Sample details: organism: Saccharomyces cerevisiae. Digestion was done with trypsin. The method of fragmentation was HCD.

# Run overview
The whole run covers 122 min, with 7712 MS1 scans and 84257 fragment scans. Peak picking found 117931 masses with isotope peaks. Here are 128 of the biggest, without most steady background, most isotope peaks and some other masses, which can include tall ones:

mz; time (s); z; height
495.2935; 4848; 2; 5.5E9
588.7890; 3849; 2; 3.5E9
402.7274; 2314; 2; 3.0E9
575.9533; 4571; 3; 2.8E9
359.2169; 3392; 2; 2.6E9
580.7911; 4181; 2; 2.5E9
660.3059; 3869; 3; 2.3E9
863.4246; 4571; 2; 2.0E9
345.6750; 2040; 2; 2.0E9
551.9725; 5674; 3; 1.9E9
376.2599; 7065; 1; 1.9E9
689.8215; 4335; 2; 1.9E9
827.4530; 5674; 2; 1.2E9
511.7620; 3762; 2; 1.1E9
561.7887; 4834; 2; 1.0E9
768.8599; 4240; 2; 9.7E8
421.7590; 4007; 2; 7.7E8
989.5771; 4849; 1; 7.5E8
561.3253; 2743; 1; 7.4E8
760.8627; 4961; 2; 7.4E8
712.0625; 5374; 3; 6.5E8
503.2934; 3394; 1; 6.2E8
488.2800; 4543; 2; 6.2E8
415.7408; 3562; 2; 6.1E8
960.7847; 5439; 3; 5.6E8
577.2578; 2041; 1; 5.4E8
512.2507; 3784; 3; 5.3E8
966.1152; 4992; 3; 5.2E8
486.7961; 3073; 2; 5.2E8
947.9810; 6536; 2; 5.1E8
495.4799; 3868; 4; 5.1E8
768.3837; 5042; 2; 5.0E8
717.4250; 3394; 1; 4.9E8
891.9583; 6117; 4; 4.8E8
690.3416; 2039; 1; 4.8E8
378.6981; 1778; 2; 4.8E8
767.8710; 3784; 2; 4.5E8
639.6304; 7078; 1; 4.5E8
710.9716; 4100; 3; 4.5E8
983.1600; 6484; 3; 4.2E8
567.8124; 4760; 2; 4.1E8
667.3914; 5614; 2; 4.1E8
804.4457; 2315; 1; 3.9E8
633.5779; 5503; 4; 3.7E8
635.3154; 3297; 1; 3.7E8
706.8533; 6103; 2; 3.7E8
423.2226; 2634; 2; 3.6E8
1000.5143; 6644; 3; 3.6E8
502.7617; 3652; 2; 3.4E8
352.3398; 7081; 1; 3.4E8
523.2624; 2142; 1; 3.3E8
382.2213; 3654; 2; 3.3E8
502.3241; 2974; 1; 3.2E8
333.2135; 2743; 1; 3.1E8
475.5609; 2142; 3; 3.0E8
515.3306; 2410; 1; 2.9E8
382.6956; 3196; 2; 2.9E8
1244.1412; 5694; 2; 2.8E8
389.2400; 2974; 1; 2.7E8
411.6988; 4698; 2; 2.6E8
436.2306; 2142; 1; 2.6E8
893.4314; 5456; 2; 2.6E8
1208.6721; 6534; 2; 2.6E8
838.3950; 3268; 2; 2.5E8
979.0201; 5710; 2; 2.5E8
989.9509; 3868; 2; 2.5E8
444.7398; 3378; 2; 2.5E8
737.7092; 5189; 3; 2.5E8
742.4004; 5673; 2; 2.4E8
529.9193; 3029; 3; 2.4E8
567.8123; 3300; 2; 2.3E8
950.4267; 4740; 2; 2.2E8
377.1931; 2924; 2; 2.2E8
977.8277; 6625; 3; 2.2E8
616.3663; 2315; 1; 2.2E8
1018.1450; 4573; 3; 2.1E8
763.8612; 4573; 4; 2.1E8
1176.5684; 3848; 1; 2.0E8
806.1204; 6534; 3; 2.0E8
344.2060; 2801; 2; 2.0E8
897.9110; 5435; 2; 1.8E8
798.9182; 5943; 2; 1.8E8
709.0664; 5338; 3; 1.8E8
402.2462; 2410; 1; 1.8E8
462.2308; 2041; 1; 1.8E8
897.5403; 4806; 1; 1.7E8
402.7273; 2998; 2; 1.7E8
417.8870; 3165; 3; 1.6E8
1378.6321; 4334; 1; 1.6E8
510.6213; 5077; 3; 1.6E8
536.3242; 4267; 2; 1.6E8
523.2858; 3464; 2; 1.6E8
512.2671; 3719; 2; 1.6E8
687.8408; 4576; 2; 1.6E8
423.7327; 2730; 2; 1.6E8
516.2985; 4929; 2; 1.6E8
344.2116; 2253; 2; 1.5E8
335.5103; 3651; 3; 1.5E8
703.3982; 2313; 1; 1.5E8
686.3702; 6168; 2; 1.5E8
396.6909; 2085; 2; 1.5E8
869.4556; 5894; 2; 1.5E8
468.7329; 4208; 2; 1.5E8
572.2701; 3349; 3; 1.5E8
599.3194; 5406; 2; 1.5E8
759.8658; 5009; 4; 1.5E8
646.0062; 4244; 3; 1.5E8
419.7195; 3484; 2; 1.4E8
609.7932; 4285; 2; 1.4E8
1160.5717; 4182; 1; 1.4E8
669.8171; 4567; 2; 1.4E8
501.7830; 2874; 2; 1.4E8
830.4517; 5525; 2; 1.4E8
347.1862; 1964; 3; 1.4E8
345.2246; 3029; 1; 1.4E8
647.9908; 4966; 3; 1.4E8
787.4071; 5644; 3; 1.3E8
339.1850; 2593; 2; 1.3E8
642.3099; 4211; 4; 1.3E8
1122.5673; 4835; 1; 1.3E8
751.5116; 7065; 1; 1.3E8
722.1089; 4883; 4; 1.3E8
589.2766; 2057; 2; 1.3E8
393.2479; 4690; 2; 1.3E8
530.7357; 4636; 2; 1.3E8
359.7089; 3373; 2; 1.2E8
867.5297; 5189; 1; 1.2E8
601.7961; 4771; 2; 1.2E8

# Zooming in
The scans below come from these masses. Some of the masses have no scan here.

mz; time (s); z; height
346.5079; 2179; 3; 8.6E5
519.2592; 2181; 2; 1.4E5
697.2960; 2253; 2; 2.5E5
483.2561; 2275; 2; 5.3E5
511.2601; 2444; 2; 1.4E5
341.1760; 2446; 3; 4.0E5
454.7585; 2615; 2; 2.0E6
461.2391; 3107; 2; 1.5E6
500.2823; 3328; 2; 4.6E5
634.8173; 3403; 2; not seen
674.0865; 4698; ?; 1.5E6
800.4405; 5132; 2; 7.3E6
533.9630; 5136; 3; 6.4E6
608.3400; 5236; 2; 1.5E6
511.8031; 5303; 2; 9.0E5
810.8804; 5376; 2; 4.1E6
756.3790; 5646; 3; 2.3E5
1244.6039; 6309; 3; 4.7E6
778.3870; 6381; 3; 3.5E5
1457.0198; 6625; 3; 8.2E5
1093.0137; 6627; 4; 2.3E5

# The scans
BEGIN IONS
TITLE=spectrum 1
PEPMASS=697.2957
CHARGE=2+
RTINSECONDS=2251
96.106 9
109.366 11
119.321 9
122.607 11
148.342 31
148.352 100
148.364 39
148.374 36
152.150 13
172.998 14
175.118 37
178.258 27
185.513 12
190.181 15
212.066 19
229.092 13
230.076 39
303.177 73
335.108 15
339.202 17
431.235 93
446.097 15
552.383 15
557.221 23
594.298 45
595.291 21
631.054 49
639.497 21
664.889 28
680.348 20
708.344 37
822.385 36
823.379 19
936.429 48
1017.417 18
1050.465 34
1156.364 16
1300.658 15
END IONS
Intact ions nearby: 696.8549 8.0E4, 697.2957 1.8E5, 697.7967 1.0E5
Fragment assignments: [(175.118, "y1+"), (212.066, "b2-H2O+"), (229.092, "internal-NN"), (230.076, "b2+"), (303.177, "y2+"), (431.235, "y3+"), (594.298, "y4+"), (708.344, "y5+"), (822.385, "y6+"), (936.429, "y7+"), (1050.465, "y8+")]
Candidates, best first:
1. DNNNNNNYQQR (high, 99%)

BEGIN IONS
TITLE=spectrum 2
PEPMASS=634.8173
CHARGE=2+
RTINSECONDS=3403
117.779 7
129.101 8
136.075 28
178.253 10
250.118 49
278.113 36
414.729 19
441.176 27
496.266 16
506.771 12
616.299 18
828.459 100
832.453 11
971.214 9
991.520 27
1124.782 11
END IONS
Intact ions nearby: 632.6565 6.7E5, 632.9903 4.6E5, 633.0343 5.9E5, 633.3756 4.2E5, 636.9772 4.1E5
Fragment assignments: [(129.101, "y1-H2O+"), (136.075, "Imm-Y"), (250.118, "a2+"), (278.113, "b2+"), (414.729, "y7++"), (441.176, "b3+"), (496.266, "y8++"), (828.459, "y7+"), (991.520, "y8+")]
Candidates, best first:
1. NYYPVEEARK (low, 60%)

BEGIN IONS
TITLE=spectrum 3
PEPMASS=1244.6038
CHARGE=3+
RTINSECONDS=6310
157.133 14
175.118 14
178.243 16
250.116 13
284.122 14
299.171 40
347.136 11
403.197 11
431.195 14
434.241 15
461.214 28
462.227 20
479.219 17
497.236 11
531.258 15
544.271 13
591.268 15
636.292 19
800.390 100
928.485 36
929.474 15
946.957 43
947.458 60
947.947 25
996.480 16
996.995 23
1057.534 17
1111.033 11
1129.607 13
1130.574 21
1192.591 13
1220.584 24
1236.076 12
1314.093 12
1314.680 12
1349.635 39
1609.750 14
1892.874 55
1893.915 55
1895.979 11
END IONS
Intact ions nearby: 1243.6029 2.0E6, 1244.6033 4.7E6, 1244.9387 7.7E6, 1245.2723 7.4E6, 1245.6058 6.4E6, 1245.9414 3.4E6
Fragment assignments: [(157.133, "a2+"), (175.118, "y1+"), (284.122, "internal-PAD"), (299.171, "b3+"), (431.195, "internal-PADF"), (434.241, "a4+"), (461.214, "y4+"), (462.227, "b4+"), (636.292, "b5+"), (800.390, "y7+"), (928.485, "y8+"), (946.957, "y16++"), (947.458, "y16++ M+1"), (996.480, "y17++"), (1057.534, "y9+"), (1220.584, "y10+"), (1349.635, "b13+"), (1892.874, "y16+")]
Candidates, best first:
1. ALNYC[+71.0371]IQGTAGVSYIDVPADFIEYEKPLEGNDR (fairly high, 90%)

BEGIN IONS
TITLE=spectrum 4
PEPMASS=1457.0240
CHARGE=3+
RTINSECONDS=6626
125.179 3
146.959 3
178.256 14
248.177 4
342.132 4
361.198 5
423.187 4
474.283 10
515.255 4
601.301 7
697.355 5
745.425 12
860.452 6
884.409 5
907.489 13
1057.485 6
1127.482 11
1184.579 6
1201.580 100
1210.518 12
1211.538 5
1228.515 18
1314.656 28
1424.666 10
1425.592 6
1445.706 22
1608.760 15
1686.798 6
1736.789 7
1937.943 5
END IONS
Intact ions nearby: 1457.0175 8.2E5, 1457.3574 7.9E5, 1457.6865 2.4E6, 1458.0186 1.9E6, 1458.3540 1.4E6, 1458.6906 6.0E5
Fragment assignments: [(361.198, "y2+"), (474.283, "y3+"), (601.301, "y10++"), (745.425, "y6+"), (860.452, "y7+"), (1127.482, "b10+"), (1184.579, "y10-NH3+"), (1201.580, "y10+"), (1210.518, "b11-H2O+"), (1228.515, "b11+"), (1314.656, "y11+"), (1424.666, "b13+"), (1445.706, "y12+"), (1608.760, "y13+"), (1686.798, "b15+")]
Candidates, best first:
1. ETVHESNSGWTPVYVTDNLATMSIQYMLPEDDSAIIWR (fairly high, 90%)

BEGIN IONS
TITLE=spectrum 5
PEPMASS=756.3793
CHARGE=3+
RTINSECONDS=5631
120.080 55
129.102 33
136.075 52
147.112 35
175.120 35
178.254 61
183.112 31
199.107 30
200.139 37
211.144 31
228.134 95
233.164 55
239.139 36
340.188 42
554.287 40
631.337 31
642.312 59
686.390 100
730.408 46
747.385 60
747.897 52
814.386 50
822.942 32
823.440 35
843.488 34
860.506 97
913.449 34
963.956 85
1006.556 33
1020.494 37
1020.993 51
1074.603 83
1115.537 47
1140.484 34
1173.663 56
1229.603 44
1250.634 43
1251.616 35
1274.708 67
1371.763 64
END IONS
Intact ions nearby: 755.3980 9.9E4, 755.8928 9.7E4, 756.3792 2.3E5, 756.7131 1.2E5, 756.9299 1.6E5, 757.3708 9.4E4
Fragment assignments: [(120.080, "Imm-F"), (136.075, "Imm-Y"), (175.120, "y1+"), (200.139, "a2+"), (228.134, "b2+"), (814.386, "y7+"), (913.449, "y8+"), (963.956, "y17++"), (1020.494, "y18++"), (1020.993, "y18++ M+1"), (1115.537, "y10+"), (1229.603, "y11+")]
Candidates, best first:
1. LNLNIEGFHNTTVSAFGYNR (fairly high, 90%)

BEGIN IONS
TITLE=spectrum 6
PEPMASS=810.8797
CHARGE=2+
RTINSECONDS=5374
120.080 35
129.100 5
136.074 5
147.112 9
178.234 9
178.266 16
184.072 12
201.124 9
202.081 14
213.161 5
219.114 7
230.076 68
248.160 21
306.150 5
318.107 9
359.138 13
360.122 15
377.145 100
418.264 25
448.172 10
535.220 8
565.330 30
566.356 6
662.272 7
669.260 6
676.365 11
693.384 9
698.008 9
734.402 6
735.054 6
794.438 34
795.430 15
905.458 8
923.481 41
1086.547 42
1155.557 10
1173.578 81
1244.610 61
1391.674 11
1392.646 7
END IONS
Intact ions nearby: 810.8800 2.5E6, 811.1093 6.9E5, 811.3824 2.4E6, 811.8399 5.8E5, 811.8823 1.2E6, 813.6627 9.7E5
Fragment assignments: [(120.080, "Imm-F"), (129.100, "y1-H2O+"), (136.074, "Imm-Y"), (147.112, "y1+"), (202.081, "a2+"), (219.114, "internal-FA"), (230.076, "b2+"), (248.160, "y2+"), (359.138, "b3-H2O+"), (360.122, "b3-NH3+"), (377.145, "b3+"), (418.264, "y4+"), (535.220, "b5+"), (565.330, "y5+"), (676.365, "y6-NH3+"), (693.384, "y6+"), (794.438, "y7+"), (905.458, "y8-H2O+"), (923.481, "y8+"), (1086.547, "y9+"), (1155.557, "y10-H2O+"), (1173.578, "y10+"), (1244.610, "y11+"), (1391.674, "y12+")]
Candidates, best first:
1. NDFASYETQFGITK (high, 99%)

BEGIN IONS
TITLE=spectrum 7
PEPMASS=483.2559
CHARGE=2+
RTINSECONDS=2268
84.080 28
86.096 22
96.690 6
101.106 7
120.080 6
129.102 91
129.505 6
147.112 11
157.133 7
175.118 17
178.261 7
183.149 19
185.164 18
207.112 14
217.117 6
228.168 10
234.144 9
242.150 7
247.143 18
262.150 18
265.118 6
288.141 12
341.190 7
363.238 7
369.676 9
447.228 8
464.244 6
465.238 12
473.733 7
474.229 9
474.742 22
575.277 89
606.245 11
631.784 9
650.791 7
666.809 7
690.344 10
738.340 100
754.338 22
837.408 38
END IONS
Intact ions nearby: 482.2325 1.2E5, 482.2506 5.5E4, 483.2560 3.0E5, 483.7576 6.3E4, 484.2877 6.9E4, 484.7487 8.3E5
Fragment assignments: [(84.080, "Imm-K-NH3"), (101.106, "a1+"), (175.118, "y1+"), (228.168, "b2+"), (262.150, "y2+"), (288.141, "y5++"), (363.238, "a3+"), (369.676, "y6++"), (474.742, "precursor-NH3++"), (575.277, "y5+"), (738.340, "y6+"), (837.408, "y7+")]
Candidates, best first:
1. KVYPSESR (high, 99%)

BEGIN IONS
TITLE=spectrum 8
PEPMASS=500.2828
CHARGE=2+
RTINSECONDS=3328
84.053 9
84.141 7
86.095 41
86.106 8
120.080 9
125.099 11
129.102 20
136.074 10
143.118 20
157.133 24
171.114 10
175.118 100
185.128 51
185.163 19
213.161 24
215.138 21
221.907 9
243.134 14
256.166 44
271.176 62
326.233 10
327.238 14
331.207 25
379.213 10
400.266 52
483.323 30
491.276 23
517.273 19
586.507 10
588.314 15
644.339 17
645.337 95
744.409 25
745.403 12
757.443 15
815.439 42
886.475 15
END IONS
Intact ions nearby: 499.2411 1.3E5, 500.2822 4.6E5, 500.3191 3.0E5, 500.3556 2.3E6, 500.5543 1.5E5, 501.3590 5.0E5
Fragment assignments: [(86.095, "Imm-L/I"), (143.118, "internal-AV-CO"), (157.133, "a2+"), (171.114, "internal-AV"), (175.118, "y1+"), (185.128, "b2+"), (256.166, "b3+"), (331.207, "y3+"), (491.276, "precursor-H2O++"), (517.273, "y5+"), (588.314, "y6+"), (645.337, "y7+"), (744.409, "y8+"), (815.439, "y9+"), (886.475, "y10+")]
Candidates, best first:
1. IAAVGAAN(deam)GVR (high, 98%)

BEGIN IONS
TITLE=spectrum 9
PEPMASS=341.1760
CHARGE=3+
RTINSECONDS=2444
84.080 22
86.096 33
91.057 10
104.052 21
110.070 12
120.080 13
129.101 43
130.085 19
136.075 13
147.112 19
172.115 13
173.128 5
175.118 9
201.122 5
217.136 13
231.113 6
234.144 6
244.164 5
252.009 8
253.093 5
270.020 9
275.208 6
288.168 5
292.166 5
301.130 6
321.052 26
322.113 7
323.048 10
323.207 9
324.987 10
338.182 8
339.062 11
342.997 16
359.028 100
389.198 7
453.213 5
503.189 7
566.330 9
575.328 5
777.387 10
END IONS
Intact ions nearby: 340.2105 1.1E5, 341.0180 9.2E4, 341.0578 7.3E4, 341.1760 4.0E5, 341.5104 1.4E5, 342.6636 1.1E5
Fragment assignments: [(84.080, "Imm-K-NH3"), (86.096, "Imm-L/I"), (104.052, "Imm-M"), (110.070, "Imm-H"), (129.101, "y1-H2O+"), (130.085, "y1-NH3+"), (136.075, "Imm-Y"), (147.112, "y1+"), (217.136, "a2+"), (275.208, "y2+"), (288.168, "y4++"), (389.198, "y6++"), (503.189, "internal-SDHY"), (575.328, "y4+"), (777.387, "y6+")]
Candidates, best first:
1. MLSDHYKK (high, 99%)

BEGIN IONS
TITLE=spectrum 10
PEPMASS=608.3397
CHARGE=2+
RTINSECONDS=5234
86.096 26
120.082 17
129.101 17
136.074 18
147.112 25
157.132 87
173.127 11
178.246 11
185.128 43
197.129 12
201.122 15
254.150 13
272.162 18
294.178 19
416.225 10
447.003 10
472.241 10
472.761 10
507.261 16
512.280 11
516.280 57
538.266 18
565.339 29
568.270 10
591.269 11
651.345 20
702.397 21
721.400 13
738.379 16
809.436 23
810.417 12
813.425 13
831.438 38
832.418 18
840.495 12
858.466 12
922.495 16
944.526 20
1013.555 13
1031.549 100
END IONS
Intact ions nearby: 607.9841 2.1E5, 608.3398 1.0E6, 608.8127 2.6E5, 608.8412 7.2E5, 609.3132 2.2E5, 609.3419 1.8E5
Fragment assignments: [(86.096, "Imm-L/I"), (120.082, "Imm-F"), (129.101, "y1-H2O+"), (147.112, "y1+"), (157.132, "a2+"), (173.127, "internal-IS-CO"), (185.128, "b2+"), (201.122, "internal-IS"), (254.150, "b3-H2O+"), (272.162, "b3+"), (294.178, "y2+"), (416.225, "y7++"), (472.761, "y8++"), (516.280, "y9++"), (565.339, "y5+"), (651.345, "b6+"), (702.397, "y6+"), (813.425, "y7-H2O+"), (831.438, "y7+"), (922.495, "b9+"), (944.526, "y8+"), (1013.555, "y9-H2O+"), (1031.549, "y9+")]
Candidates, best first:
1. AISLEHTGIFK (high, 99%)

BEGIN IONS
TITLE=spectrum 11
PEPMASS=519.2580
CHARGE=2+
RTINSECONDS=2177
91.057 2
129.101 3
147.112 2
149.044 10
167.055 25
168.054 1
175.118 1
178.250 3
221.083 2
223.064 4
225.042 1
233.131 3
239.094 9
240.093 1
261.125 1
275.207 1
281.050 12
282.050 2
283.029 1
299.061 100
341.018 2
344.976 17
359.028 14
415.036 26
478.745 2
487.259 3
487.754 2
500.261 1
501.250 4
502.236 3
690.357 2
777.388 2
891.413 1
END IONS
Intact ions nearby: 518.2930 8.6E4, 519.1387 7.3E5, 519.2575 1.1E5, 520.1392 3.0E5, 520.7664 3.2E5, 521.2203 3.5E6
Against scan 9, this peptide measures about 16.00 Da heavier. Shared peaks include that scan's y1+, y2+ and y6+.
Fragment assignments: [(129.101, "y1-H2O+"), (147.112, "y1+"), (233.131, "a2+"), (261.125, "b2+"), (275.207, "y2+"), (487.259, "precursor-CH4SO++"), (690.357, "y5+"), (777.388, "y6+"), (891.413, "b7+")]
Candidates, best first:
1. M(ox)LSDHYKK (fairly high, 90%)

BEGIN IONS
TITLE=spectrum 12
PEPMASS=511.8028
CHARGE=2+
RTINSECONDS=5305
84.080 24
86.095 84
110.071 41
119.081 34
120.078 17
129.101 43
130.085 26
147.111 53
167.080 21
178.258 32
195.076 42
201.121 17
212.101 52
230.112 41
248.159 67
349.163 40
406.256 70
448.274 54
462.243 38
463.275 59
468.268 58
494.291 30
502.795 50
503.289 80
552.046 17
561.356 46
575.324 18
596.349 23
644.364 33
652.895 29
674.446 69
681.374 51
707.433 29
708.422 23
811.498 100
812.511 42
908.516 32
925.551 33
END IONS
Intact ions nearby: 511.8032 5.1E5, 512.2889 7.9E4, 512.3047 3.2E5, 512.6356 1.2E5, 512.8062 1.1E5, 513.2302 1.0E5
Fragment assignments: [(84.080, "Imm-K-NH3"), (86.095, "Imm-L/I"), (110.071, "Imm-H"), (129.101, "y1-H2O+"), (130.085, "y1-NH3+"), (147.111, "y1+"), (195.076, "b2-NH3+"), (201.121, "internal-IS"), (212.101, "b2+"), (248.159, "y2+"), (349.163, "b3+"), (406.256, "y7++"), (448.274, "y4+"), (462.243, "b4+"), (463.275, "y8++"), (502.795, "precursor-H2O++"), (503.289, "precursor-NH3++"), (561.356, "y5+"), (575.324, "b5+"), (674.446, "y6+"), (811.498, "y7+"), (908.516, "y8-NH3+"), (925.551, "y8+")]
Candidates, best first:
1. PNHLISLTK (high, 99%)

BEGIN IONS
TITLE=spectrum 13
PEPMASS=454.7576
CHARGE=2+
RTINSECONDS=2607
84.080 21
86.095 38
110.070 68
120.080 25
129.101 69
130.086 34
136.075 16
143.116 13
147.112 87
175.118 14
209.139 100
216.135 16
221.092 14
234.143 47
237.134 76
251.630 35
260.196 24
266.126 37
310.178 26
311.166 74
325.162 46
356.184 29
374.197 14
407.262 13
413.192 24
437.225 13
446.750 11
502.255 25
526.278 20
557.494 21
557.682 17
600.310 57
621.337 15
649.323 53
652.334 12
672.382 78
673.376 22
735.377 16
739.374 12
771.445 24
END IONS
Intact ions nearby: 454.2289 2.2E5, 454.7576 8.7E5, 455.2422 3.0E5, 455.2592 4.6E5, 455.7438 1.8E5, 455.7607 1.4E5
Fragment assignments: [(84.080, "Imm-K-NH3"), (86.095, "Imm-L/I"), (110.070, "Imm-H"), (120.080, "Imm-F"), (129.101, "y1-H2O+"), (130.086, "y1-NH3+"), (147.112, "y1+"), (209.139, "a2+"), (237.134, "b2+"), (251.630, "b4++"), (260.196, "y2+"), (266.126, "internal-HQ"), (325.162, "b5++"), (356.184, "b3-H2O+"), (374.197, "b3+"), (407.262, "y3+"), (413.192, "internal-HQF"), (502.255, "b4+"), (526.278, "internal-HQFI"), (649.323, "b5+"), (672.382, "y5+"), (771.445, "y6+")]
Candidates, best first:
1. HVHQFIK (high, 99%)

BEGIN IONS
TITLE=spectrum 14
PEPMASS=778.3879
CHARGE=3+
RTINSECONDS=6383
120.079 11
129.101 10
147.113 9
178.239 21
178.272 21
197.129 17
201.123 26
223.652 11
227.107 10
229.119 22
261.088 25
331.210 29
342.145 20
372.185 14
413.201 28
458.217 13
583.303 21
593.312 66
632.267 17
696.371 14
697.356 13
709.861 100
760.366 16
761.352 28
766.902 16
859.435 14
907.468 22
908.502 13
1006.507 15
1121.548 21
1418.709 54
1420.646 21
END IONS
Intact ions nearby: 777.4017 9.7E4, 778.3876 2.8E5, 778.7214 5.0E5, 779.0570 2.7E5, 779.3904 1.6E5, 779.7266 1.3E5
Fragment assignments: [(120.079, "Imm-F"), (201.123, "a2+"), (229.119, "b2+"), (331.210, "y3+"), (342.145, "b3-H2O+"), (413.201, "internal-PSLD"), (583.303, "y5+"), (696.371, "y6+"), (709.861, "y12++"), (859.435, "y7+"), (1006.507, "y8+"), (1121.548, "y9+"), (1418.709, "y12+")]
Candidates, best first:
1. EVMEEIALPSLDFYLHDGVR (fairly high, 90%)

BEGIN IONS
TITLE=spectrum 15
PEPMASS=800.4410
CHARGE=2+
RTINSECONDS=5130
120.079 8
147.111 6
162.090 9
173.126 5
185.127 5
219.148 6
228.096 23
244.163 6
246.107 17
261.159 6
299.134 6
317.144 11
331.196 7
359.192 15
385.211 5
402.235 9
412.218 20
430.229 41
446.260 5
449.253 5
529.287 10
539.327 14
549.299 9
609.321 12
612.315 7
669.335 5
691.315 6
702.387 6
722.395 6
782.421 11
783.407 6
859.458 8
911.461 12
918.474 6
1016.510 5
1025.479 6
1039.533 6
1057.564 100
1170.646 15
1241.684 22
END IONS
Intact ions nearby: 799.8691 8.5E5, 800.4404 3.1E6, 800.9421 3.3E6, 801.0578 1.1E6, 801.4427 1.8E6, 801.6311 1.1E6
Fragment assignments: [(147.111, "y1+"), (185.127, "internal-AI"), (228.096, "b3-H2O+"), (246.107, "b3+"), (331.196, "a4+"), (359.192, "b4+"), (402.235, "a5+"), (412.218, "b5-H2O+"), (430.229, "b5+"), (446.260, "y4+"), (529.287, "y9++"), (609.321, "y5+"), (612.315, "internal-PTHLY"), (669.335, "internal-PTHLYG"), (722.395, "y6+"), (859.458, "y7+"), (1057.564, "y9+"), (1170.646, "y10+"), (1241.684, "y11+")]
Candidates, best first:
1. SSAIAIPTHLYGLEK (high, 99%)

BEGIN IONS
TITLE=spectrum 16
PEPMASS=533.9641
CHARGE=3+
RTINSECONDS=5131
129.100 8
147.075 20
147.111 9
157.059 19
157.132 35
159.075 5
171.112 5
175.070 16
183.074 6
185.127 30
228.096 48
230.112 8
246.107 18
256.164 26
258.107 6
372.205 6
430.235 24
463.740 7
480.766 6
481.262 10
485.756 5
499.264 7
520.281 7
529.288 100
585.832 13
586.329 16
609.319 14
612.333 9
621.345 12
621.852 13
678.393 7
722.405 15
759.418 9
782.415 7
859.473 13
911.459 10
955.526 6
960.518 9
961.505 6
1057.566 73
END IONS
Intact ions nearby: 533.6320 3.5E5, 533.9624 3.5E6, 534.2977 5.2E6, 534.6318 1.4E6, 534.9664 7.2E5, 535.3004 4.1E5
The same neutral mass as scan 15, at another charge and at about the same time. The peaks in common include scan 15's b3+, b5+, y1+, y5+, y6+, y7+, y9+ and y9++.
Fragment assignments: [(129.100, "y1-H2O+"), (147.075, "a2+"), (147.111, "y1+"), (157.059, "b2-H2O+"), (157.132, "internal-AI-CO"), (159.075, "internal-SA"), (171.112, "internal-GL"), (175.070, "b2+"), (185.127, "internal-AI"), (228.096, "b3-H2O+"), (246.107, "b3+"), (256.164, "internal-AIA"), (430.235, "b5+"), (480.766, "y8++"), (520.281, "y9-H2O++"), (529.288, "y9++"), (585.832, "y10++"), (586.329, "y10++ M+1"), (609.319, "y5+"), (612.333, "y11-H2O++"), (621.345, "y11++"), (621.852, "y11++ M+1"), (722.405, "y6+"), (859.473, "y7+"), (960.518, "y8+"), (1057.566, "y9+")]
Candidates, best first:
1. SSAIAIPTHLYGLEK (high, 99%)

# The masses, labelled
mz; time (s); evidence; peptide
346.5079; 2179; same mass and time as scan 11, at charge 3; M(ox)LSDHYKK
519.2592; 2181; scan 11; M(ox)LSDHYKK
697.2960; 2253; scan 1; DNNNNNNYQQR
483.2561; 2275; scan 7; KVYPSESR
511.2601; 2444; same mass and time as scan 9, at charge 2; MLSDHYKK
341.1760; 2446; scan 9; MLSDHYKK
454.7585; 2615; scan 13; HVHQFIK
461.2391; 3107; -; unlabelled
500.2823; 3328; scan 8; IAAVGAAN(deam)GVR
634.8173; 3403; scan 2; NYYPVEEARK (uncertain)
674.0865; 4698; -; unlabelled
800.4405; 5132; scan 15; SSAIAIPTHLYGLEK
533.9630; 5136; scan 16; SSAIAIPTHLYGLEK
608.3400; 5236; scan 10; AISLEHTGIFK
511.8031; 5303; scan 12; PNHLISLTK
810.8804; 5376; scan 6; NDFASYETQFGITK
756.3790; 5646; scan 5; LNLNIEGFHNTTVSAFGYNR
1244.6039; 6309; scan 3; ALNYC[+71.0371]IQGTAGVSYIDVPADFIEYEKPLEGNDR
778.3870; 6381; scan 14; EVMEEIALPSLDFYLHDGVR
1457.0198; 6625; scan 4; ETVHESNSGWTPVYVTDNLATMSIQYMLPEDDSAIIWR
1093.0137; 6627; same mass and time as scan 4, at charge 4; ETVHESNSGWTPVYVTDNLATMSIQYMLPEDDSAIIWR